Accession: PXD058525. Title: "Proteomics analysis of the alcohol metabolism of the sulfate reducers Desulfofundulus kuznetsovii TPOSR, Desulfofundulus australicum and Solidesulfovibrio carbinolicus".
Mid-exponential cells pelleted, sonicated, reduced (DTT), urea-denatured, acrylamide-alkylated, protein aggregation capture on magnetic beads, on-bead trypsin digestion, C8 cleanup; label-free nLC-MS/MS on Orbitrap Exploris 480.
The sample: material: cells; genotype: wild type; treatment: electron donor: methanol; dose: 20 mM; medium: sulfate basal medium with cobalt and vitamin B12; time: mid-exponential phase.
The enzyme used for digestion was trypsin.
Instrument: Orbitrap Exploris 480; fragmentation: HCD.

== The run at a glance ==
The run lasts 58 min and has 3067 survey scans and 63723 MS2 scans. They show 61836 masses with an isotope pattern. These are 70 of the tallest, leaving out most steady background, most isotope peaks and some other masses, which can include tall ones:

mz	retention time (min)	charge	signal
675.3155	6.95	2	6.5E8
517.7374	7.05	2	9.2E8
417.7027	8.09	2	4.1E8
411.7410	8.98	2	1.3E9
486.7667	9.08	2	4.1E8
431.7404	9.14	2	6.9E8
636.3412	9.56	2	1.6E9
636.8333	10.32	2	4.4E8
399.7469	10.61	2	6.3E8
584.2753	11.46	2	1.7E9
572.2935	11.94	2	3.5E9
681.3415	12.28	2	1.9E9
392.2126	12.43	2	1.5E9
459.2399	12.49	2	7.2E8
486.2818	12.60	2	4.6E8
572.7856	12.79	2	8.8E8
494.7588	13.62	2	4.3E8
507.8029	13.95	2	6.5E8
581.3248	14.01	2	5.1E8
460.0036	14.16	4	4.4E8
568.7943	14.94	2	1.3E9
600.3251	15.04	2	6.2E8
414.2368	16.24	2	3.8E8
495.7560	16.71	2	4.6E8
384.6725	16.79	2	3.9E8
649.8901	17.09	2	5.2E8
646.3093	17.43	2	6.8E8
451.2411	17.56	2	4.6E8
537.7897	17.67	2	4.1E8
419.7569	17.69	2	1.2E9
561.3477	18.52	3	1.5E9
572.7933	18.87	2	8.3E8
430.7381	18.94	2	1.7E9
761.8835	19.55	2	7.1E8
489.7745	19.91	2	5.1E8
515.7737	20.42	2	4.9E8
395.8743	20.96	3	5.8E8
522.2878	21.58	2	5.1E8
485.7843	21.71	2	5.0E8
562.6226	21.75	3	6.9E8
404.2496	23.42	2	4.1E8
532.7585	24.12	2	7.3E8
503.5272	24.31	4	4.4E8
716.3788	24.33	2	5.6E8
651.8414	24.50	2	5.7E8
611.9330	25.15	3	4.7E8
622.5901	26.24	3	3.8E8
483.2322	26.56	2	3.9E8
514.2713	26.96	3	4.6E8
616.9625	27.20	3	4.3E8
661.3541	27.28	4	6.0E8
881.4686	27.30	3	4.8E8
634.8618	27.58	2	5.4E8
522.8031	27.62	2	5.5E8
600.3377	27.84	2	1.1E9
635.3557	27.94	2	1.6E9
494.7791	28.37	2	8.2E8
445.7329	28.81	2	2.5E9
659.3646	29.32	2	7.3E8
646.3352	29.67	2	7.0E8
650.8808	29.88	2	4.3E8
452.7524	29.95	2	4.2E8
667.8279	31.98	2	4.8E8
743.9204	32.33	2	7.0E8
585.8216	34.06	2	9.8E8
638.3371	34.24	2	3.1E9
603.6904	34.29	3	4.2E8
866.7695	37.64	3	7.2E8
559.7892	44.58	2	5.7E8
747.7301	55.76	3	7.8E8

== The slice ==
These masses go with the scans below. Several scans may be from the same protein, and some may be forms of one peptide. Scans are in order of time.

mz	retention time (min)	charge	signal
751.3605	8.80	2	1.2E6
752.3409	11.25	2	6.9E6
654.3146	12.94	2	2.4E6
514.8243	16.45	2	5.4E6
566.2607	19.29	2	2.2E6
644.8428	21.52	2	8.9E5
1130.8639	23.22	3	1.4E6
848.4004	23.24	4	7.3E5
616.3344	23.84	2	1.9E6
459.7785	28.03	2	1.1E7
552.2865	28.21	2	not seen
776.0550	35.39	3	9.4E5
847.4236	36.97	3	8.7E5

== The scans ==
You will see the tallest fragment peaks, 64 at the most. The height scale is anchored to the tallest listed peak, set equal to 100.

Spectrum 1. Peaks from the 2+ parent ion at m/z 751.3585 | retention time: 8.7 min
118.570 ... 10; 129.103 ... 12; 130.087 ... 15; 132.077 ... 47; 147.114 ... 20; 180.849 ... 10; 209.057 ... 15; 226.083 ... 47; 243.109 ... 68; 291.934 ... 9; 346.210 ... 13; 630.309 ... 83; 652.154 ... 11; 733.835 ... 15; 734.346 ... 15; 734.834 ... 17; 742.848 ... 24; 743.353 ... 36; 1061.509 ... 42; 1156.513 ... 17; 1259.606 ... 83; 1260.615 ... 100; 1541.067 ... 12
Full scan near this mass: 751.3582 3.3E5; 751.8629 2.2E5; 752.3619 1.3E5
Matched peaks:
129.103 → y1-18
130.087 → y1-17
147.114 → y1
226.083 → b2-17
243.109 → b2
346.210 → y3
630.309 → y11^2
742.848 → precursor-17^2
743.353 → precursor-17^2 iso1
1061.509 → y9
1156.513 → b10
1259.606 → y11
1260.615 → y11 iso1
Proposed peptide: NQPTPMRDSEAQK, high, 90%

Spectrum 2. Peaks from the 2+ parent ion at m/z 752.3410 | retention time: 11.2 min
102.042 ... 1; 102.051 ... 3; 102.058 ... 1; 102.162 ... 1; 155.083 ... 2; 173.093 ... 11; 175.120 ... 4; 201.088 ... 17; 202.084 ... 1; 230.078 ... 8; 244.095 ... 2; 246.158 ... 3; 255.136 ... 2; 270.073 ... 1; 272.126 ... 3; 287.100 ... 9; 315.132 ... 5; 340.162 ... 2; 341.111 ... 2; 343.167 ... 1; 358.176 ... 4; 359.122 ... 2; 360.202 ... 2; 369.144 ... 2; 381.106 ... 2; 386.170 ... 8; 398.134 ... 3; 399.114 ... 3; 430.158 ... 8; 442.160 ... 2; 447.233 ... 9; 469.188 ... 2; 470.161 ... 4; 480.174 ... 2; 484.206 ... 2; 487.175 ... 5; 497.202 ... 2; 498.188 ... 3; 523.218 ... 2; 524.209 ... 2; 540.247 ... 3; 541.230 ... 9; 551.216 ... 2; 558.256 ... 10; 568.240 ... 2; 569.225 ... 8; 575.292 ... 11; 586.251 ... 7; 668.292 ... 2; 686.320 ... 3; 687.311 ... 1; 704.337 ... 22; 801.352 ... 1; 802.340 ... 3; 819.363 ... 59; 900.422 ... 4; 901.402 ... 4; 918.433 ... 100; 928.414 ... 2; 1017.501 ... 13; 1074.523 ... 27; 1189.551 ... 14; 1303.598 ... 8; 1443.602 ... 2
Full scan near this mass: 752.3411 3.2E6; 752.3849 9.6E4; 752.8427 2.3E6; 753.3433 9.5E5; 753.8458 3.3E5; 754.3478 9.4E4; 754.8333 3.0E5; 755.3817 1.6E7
Matched peaks:
173.093 → a2
175.120 → y1
201.088 → b2
202.084 → int. SN
230.078 → int. ND
244.095 → int. EN
246.158 → y2
272.126 → int. DGV
287.100 → int. NDG
315.132 → b3
341.111 → int. END-18
359.122 → int. END
360.202 → y3
386.170 → int. NDGV
430.158 → b4
447.233 → y4
558.256 → a6
568.240 → b6-18
569.225 → b6-17
575.292 → y5
586.251 → b6
668.292 → b7-17
686.320 → y6-18
687.311 → y6-17
704.337 → y6
801.352 → y7-18
802.340 → y7-17
819.363 → y7
900.422 → y8-18
901.402 → y8-17
918.433 → y8
1017.501 → y9
1074.523 → y10
1189.551 → y11
1303.598 → y12
Proposed peptide: AENDGVVDEQSNAR, very high, 99%

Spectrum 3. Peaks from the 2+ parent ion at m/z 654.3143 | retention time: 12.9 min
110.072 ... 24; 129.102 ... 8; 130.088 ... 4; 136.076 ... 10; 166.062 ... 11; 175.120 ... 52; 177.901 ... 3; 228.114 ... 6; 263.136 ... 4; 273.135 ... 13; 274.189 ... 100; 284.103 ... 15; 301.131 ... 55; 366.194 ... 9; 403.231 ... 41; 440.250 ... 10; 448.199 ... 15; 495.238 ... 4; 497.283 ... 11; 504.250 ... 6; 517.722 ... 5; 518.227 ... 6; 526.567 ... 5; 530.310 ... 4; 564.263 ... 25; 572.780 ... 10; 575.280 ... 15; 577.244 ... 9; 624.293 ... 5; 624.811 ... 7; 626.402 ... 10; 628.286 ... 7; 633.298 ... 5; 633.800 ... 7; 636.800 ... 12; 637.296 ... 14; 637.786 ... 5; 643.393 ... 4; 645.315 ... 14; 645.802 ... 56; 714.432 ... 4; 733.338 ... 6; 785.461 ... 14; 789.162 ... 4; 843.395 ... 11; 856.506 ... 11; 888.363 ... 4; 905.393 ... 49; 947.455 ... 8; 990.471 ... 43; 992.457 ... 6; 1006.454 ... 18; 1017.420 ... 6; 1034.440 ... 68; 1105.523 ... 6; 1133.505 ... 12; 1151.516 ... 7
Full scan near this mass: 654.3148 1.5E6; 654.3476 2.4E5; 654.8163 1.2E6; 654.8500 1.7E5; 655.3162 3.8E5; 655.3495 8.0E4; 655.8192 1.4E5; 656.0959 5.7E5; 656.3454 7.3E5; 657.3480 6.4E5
Matched peaks:
110.072 → immonium H
136.076 → immonium Y
175.120 → y1
273.135 → a2
274.189 → y2
301.131 → b2
366.194 → y6^2
403.231 → y3
448.199 → b3
504.250 → y8^2
517.722 → b8^2
518.227 → b8^2 iso1
564.263 → y9-17^2
572.780 → y9^2
575.280 → y5
577.244 → b4
645.802 → precursor-17^2
733.338 → b5
843.395 → y7-17
888.363 → b7-17
905.393 → b7
990.471 → y8-17
1034.440 → b8
1133.505 → b9
Proposed peptide: YHFERGDEVR, very high, 99%
Probable second peptide in the scan: EGQHAAAIAANVR, 2+, precursor 654.34. Ions: y5 530.310, y6 643.393, y7 714.432, y8 785.461, y9 856.506

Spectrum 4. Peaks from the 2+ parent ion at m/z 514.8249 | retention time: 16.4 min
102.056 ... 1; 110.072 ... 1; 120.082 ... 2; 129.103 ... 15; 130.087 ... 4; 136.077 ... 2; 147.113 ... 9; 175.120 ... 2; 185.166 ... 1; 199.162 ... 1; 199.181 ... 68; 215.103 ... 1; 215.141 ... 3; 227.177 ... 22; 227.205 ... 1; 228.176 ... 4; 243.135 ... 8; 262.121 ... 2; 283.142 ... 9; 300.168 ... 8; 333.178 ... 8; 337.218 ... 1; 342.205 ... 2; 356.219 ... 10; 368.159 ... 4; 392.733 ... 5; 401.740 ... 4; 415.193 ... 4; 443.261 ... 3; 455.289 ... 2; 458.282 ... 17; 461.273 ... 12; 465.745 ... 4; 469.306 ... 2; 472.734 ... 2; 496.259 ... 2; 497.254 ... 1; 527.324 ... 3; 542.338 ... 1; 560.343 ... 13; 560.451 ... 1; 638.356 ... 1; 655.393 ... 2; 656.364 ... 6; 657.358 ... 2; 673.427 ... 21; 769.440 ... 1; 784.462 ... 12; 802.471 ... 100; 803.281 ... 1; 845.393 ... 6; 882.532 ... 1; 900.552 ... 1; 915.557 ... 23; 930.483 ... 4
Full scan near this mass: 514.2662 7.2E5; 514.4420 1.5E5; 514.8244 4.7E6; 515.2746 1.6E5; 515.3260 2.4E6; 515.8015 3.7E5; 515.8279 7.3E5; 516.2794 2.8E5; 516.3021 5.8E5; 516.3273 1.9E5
Matched peaks:
102.056 → immonium E
129.103 → y1-18
130.087 → y1-17
147.113 → y1
199.181 → a2
215.141 → int. IE-28
227.177 → b2
243.135 → int. IE
333.178 → y3
337.218 → y6^2
342.205 → int. ELV
356.219 → b3
392.733 → y7-18^2
401.740 → y7^2
443.261 → y4-18
455.289 → int. IELV
458.282 → y8^2
461.273 → y4
469.306 → b4
560.343 → y5
673.427 → y6
784.462 → y7-18
802.471 → y7
882.532 → b8
915.557 → y8
Proposed peptide: IIELVKGEK, very high, 99%

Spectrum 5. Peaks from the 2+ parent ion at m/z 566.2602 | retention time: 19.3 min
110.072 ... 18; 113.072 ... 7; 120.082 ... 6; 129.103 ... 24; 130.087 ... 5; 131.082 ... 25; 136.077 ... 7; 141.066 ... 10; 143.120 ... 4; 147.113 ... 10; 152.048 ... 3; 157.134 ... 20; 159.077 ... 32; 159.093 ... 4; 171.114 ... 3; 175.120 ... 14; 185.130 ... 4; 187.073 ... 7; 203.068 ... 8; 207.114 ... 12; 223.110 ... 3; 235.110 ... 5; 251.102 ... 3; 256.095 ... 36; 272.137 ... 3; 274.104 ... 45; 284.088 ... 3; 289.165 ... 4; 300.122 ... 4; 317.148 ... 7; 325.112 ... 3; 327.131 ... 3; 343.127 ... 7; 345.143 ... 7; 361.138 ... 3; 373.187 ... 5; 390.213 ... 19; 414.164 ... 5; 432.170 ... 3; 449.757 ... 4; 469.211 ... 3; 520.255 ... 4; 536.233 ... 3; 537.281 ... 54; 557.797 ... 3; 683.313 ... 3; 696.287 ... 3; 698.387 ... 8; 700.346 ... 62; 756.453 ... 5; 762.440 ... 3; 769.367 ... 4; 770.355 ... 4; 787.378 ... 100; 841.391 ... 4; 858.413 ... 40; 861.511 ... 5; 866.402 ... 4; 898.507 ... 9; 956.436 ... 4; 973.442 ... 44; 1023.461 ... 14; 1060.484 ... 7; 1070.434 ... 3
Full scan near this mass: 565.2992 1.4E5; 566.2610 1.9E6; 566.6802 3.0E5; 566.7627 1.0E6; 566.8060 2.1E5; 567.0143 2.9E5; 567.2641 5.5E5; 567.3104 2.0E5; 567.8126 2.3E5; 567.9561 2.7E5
Matched peaks:
120.082 → immonium F
131.082 → a2
136.077 → immonium Y
141.066 → b2-18
159.077 → b2
175.120 → y1
187.073 → int. DA
203.068 → int. SD
223.110 → int. SY-28
251.102 → int. SY
256.095 → b3-18
272.137 → y2-17
274.104 → b3
289.165 → y2
317.148 → a4
327.131 → b4-18
345.143 → b4
361.138 → int. SDAS
373.187 → y3-17
390.213 → y3
414.164 → b5-18
432.170 → b5
469.211 → int. ASYF
520.255 → y4-17
537.281 → y4
683.313 → y5-17
700.346 → y5
769.367 → y6-18
770.355 → y6-17
787.378 → y6
841.391 → y7-17
858.413 → y7
973.442 → y8
1060.484 → y9
Proposed peptide: ASDASYFTNR, very high, 99%

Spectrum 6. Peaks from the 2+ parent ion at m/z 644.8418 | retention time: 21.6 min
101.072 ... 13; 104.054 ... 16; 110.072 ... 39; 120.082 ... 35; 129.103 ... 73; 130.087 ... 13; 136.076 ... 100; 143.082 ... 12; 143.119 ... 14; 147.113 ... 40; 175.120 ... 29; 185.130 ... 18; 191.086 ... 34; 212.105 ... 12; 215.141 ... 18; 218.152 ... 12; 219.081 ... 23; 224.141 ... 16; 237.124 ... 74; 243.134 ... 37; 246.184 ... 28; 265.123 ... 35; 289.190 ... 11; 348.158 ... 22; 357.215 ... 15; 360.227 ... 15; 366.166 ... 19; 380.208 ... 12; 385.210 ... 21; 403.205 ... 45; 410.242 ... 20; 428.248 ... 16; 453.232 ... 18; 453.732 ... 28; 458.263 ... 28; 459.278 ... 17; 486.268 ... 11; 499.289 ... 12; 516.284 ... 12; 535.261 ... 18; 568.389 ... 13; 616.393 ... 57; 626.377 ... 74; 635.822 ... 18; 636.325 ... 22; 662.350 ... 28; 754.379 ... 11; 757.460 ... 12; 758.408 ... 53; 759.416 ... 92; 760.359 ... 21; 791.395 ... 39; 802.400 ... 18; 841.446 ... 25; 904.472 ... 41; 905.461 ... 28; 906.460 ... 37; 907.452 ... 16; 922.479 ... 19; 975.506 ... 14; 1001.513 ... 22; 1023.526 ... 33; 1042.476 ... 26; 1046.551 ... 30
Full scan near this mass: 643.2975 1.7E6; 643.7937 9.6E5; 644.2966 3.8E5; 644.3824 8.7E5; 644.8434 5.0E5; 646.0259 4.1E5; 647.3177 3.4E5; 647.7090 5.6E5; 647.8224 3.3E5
Matched peaks:
175.120 → y1
215.141 → a2
243.134 → b2
357.215 → a4
385.210 → b4
636.325 → precursor-17^2
662.350 → y6
791.395 → y7
904.472 → y8
975.506 → y9
1046.551 → y10
Proposed peptide: IEAAIETVSAER, high, 90%

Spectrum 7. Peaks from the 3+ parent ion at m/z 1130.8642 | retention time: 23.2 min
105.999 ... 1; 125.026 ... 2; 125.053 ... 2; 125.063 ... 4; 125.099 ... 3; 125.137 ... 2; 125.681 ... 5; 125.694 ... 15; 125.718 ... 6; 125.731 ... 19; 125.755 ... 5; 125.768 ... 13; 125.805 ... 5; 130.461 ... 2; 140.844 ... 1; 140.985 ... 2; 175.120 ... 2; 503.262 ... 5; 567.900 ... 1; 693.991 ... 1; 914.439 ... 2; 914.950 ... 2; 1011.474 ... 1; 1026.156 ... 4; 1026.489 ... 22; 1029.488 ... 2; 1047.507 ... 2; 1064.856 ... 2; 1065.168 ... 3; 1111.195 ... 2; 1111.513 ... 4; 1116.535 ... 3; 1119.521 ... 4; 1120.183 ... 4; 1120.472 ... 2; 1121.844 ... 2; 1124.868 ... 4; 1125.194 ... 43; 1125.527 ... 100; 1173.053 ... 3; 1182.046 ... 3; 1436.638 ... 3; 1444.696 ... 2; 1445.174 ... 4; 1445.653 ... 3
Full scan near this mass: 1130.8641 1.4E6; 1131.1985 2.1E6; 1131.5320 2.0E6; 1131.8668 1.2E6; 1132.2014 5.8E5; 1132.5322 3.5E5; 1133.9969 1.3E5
Matched peaks:
175.120 → y1
503.262 → y5
914.439 → b15^2
1026.156 → y27^3
1029.488 → b9
1047.507 → y11
1124.868 → precursor-18^3
1125.194 → precursor-17^3
1125.527 → precursor-17^3 iso1
1444.696 → y25^2
Proposed peptide: QADSTIRQEEQQRQEQMQEATSGVESGPSR, low, 60%

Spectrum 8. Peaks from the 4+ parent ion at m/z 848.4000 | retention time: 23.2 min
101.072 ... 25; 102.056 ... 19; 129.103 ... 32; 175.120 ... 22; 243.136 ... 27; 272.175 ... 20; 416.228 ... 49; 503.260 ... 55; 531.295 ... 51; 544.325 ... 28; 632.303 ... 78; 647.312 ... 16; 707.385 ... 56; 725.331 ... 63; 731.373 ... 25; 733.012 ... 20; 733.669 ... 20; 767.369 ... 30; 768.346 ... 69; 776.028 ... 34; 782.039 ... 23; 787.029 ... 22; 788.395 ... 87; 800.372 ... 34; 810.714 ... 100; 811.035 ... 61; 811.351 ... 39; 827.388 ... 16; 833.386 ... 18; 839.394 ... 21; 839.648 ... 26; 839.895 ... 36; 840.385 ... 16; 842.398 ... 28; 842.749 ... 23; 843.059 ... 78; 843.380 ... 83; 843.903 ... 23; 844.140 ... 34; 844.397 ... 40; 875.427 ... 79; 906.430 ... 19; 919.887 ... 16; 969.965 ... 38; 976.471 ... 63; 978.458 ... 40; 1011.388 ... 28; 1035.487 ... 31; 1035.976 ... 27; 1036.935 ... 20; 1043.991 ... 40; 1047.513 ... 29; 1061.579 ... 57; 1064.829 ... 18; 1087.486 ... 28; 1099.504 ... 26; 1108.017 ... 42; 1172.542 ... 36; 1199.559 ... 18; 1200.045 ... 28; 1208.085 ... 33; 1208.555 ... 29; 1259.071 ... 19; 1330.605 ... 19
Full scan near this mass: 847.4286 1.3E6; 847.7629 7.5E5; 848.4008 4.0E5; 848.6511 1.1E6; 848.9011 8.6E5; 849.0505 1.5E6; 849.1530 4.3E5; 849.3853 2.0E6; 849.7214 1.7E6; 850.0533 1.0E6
Matched peaks:
101.072 → a1
102.056 → immonium E
175.120 → y1
416.228 → y4
503.260 → y5
632.303 → y6
731.373 → y7
788.395 → y8
839.394 → b21^3
843.903 → precursor-18^4
844.140 → precursor-17^4
844.397 → precursor-17^4 iso1
875.427 → y9
976.471 → y10
978.458 → b16^2
1043.991 → b17^2
1047.513 → y11
1099.504 → b18-17^2
1108.017 → b18^2
1172.542 → b19^2
1330.605 → b23^2
Proposed peptide: QADSTIRQEEQQRQEQMQEATSGVESGPSR, high, 90%

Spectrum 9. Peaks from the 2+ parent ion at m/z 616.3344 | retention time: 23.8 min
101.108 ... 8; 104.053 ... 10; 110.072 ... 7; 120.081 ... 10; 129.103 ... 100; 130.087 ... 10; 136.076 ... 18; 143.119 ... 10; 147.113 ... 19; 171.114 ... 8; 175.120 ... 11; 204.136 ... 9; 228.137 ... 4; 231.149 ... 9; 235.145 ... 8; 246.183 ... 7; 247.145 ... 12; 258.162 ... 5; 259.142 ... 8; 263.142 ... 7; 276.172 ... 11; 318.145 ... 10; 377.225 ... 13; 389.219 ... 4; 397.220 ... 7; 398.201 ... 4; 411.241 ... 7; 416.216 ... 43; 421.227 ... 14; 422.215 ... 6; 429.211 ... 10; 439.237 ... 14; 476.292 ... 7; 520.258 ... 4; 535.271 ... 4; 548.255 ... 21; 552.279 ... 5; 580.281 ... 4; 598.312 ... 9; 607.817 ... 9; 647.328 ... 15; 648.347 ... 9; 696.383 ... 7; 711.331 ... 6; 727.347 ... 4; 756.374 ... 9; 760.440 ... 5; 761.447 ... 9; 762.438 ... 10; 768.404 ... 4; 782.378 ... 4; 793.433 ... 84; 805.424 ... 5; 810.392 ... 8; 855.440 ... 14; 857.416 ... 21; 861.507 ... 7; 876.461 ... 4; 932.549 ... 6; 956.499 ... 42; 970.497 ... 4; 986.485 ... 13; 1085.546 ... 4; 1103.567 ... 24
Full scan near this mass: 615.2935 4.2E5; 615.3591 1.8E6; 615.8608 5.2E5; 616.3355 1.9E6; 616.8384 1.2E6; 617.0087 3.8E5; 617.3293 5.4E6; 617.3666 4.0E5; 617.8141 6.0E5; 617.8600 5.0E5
Matched peaks:
101.108 → a1
104.053 → immonium M
120.081 → immonium F
129.103 → y1-18
130.087 → y1-17
136.076 → immonium Y
147.113 → y1
235.145 → int. YV-28
246.183 → y2
258.162 → b2-18
259.142 → b2-17
263.142 → int. YV
276.172 → b2
318.145 → int. YPG
377.225 → y3
397.220 → y7^2
411.241 → a3
421.227 → b3-18
422.215 → b3-17
439.237 → b3
476.292 → y4
548.255 → int. PGYVM
552.279 → y9^2
607.817 → precursor-17^2
647.328 → int. PGYVMV
696.383 → y6
756.374 → b6
793.433 → y7
855.440 → b7
956.499 → y8
986.485 → b8
1085.546 → b9
1103.567 → y9
Proposed peptide: KFYPGYVMVK, very high, 99%

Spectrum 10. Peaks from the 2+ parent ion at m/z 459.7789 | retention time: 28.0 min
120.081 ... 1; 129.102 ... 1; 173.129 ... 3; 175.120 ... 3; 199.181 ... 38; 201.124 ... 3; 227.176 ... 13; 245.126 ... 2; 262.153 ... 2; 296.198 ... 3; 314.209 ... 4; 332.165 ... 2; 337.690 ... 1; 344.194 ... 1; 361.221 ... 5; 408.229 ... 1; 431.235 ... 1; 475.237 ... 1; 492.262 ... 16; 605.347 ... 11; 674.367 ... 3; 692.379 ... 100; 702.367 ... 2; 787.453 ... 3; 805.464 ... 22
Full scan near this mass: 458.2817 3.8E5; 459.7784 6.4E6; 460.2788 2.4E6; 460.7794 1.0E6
Matched peaks:
173.129 → int. LS-28
175.120 → y1
199.181 → a2
201.124 → int. LS
227.176 → b2
245.126 → y2-17
262.153 → y2
296.198 → b3-18
314.209 → b3
332.165 → int. SLM
337.690 → y6-18^2
344.194 → y3-17
361.221 → y3
431.235 → int. SLMV
475.237 → y4-17
492.262 → y4
605.347 → y5
674.367 → y6-18
692.379 → y6
787.453 → y7-18
805.464 → y7
Proposed peptide: ILSLMVSR, very high, 99%

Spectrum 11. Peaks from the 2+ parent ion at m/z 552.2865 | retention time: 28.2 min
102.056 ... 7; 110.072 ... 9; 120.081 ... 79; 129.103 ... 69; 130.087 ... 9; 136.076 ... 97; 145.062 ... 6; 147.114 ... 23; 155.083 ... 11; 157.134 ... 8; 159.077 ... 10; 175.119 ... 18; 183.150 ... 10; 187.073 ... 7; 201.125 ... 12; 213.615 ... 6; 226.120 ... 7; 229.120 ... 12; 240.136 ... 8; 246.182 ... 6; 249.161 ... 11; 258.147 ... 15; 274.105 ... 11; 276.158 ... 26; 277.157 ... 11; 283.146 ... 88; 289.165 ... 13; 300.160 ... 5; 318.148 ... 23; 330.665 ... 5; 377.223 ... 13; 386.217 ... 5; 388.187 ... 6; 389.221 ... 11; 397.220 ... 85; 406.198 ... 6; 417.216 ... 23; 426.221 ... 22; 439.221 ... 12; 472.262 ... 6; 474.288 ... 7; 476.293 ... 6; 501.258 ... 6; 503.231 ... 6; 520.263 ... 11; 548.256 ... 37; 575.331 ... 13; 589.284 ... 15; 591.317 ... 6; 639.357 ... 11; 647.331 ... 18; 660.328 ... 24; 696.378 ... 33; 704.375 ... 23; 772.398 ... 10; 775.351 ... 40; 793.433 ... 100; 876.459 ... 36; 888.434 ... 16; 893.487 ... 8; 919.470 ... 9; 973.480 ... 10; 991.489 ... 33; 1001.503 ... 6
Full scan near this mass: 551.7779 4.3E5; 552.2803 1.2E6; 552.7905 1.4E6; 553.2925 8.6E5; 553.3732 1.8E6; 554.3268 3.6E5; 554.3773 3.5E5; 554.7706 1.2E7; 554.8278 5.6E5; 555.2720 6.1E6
Compared with scan 9, this peptide measures about 128.10 Da lighter. The peaks in common include that scan's y1, y2, y3, y4, y6, y7 and y7^2.
Matched peaks:
120.081 → immonium F
129.103 → y1-18
130.087 → y1-17
136.076 → immonium Y
147.114 → y1
155.083 → int. PG
246.182 → y2
283.146 → a2
318.148 → int. YPG
377.223 → y3
397.220 → y7^2
417.216 → int. PGYV
476.293 → y4
548.256 → int. PGYVM
639.357 → y5
696.378 → y6
793.433 → y7
Proposed peptide: FYPGYVMVK, very high, 99%
Probable second peptide in the scan: GEKGMADKLSGELLDAYHNR, 4+, precursor 551.78. Ions: y1 175.119, b2 187.073, y2 289.165, y3 426.221, b5 503.231, y4 589.284, y5 660.328, y6 775.351, y7 888.434

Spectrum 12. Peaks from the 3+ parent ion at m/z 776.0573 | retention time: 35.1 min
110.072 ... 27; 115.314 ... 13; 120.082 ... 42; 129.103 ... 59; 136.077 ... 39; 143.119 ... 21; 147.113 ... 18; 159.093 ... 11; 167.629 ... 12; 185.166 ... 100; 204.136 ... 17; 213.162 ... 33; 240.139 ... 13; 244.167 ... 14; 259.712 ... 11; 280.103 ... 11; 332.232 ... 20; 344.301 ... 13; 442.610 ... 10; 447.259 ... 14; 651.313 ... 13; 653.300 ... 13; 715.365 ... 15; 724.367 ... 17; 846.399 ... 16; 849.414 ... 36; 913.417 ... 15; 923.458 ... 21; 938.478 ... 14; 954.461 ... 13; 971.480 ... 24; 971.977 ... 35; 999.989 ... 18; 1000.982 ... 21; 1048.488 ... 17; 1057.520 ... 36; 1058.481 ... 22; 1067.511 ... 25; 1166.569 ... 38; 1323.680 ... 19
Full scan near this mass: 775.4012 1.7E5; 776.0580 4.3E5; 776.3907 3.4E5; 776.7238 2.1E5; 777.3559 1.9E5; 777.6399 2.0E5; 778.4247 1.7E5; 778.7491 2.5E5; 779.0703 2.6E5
Matched peaks:
120.082 → immonium F
129.103 → y1-18
136.077 → immonium Y
147.113 → y1
185.166 → a2
204.136 → y2
213.162 → b2
332.232 → y3
447.259 → y4
724.367 → y6
849.414 → y16^2
971.480 → y18^2
971.977 → y18^2 iso1
999.989 → y19^2
1048.488 → y20-18^2
1067.511 → y9
1166.569 → y10
Proposed peptide: VIDGPFGGFNGVVEDVNYDKGK, very high, 99%

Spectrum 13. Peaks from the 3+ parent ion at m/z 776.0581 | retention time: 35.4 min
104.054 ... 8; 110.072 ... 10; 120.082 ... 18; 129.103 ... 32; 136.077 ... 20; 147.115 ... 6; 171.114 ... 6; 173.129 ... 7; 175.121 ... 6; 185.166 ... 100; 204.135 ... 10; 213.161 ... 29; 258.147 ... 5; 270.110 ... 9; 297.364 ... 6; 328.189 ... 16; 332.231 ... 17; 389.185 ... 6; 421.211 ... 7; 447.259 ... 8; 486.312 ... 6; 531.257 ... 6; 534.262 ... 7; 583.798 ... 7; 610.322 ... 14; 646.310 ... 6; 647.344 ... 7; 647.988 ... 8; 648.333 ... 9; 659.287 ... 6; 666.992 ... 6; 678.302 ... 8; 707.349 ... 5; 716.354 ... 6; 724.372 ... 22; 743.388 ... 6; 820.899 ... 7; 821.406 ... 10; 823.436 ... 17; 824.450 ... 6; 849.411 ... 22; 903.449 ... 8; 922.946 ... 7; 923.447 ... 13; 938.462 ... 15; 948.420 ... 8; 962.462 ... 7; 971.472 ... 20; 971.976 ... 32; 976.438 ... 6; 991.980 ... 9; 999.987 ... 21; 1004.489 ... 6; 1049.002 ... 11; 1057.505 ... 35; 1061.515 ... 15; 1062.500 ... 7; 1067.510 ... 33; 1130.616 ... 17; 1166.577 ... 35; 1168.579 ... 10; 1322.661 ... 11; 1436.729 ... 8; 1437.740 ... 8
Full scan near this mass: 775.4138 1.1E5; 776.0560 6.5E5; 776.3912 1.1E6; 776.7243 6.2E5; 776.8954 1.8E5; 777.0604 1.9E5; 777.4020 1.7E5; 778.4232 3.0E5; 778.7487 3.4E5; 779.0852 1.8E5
The same precursor as scan 12 and at about the same time. Shared peaks include scan 12's y3, y4, y6, y9, y10, y16^2, y18^2 and y19^2.
Matched peaks:
120.082 → immonium F
129.103 → y1-18
136.077 → immonium Y
147.115 → y1
185.166 → a2
204.135 → y2
213.161 → b2
270.110 → int. DGP
328.189 → b3
332.231 → y3
447.259 → y4
534.262 → y9^2
583.798 → y10^2
610.322 → y5
666.992 → y19^3
707.349 → y6-17
724.372 → y6
743.388 → b8
820.899 → y15^2
821.406 → y15^2 iso1
823.436 → y7
849.411 → y16^2
922.946 → y17^2
923.447 → y17^2 iso1
938.462 → y8
962.462 → y18-18^2
971.472 → y18^2
971.976 → y18^2 iso1
999.987 → y19^2
1004.489 → b10
1049.002 → y20-17^2
1057.505 → y20^2
1061.515 → b11
1067.510 → y9
1166.577 → y10
1322.661 → y12
1436.729 → y13
1437.740 → y13 iso1
Proposed peptide: VIDGPFGGFNGVVEDVNYDKGK, very high, 99%

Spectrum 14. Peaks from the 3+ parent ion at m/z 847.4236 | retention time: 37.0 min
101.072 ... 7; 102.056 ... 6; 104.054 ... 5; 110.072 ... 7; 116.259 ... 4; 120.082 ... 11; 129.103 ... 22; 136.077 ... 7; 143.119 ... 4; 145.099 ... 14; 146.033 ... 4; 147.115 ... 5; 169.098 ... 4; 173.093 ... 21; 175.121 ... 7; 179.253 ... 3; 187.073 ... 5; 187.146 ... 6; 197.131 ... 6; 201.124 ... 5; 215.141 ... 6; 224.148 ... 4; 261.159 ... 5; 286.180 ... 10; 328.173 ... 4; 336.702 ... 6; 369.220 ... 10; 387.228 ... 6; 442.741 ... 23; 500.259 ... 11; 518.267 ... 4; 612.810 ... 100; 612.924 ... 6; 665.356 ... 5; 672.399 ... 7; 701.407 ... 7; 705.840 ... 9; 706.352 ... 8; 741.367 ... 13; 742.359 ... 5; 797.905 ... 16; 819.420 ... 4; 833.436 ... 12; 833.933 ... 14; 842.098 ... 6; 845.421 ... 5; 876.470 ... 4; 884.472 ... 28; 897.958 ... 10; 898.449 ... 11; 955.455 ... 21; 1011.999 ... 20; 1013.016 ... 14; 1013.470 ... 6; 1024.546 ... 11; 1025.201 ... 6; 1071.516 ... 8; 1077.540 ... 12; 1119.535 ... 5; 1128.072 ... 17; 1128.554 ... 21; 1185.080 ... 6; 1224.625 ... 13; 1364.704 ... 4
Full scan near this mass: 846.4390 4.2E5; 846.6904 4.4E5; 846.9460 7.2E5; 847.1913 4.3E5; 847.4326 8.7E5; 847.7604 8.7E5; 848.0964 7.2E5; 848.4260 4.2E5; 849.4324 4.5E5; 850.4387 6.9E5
Matched peaks:
101.072 → immonium Q
102.056 → immonium E
104.054 → immonium M
145.099 → a2
173.093 → b2
175.121 → y1
187.073 → int. AD
187.146 → int. LT-28
197.131 → int. LT-18
215.141 → int. LT
286.180 → b3
336.702 → y5^2
369.220 → b4-18
387.228 → b4
442.741 → y7^2
500.259 → y8^2
518.267 → b5
612.810 → y10^2
672.399 → y5
705.840 → y12^2
741.367 → y13^2
797.905 → y14^2
833.436 → y15^2
833.933 → y15^2 iso1
884.472 → y7
897.958 → y16^2
955.455 → y17^2
1011.999 → y18^2
1077.540 → y19^2
1119.535 → y20-17^2
1224.625 → y10
Proposed peptide: TALTMLDEAIAADPQDPDLRNNR, very high, 99%

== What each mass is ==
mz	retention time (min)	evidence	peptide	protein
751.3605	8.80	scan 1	NQPTPMRDSEAQK	nusG
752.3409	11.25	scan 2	AENDGVVDEQSNAR	nusG
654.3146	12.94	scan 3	YHFERGDEVR	nusG
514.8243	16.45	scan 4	IIELVKGEK	nusG
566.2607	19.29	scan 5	ASDASYFTNR	Uncharacterized protein (A0A4V0YQV0)
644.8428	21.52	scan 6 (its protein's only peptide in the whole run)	IEAAIETVSAER	Flagellin (A0A1M4VSJ3) (rests on one peptide)
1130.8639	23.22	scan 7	QADSTIRQEEQQRQEQMQEATSGVESGPSR (uncertain)	Uncharacterized protein (A0A4V0YQV0), if the peptide is right
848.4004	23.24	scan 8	QADSTIRQEEQQRQEQMQEATSGVESGPSR	Uncharacterized protein (A0A4V0YQV0)
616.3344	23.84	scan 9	KFYPGYVMVK	nusG
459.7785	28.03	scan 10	ILSLMVSR	nusG
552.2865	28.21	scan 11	FYPGYVMVK	nusG
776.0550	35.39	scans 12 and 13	VIDGPFGGFNGVVEDVNYDKGK	nusG
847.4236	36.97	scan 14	TALTMLDEAIAADPQDPDLRNNR	Uncharacterized protein (A0A4V0YQV0)

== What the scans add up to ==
- Scans 1, 2, 3, 4, 9, 10, 11, 12 and 13: 8 peptides of Transcription termination/antitermination protein NusG (nusG, A0A4P6HJ88, Solidesulfovibrio carbinolicus). These scans cover residues 2-15, 56-64, 70-79, 104-124 and 132-163 of its 187 residues.
- Scans 5, 8 and 14: 3 peptides of Uncharacterized protein (C3Y92_10175, A0A4V0YQV0, Solidesulfovibrio carbinolicus). These scans cover residues 38-67, 201-223 and 248-257 of its 296 residues. Scan 7 may belong here too.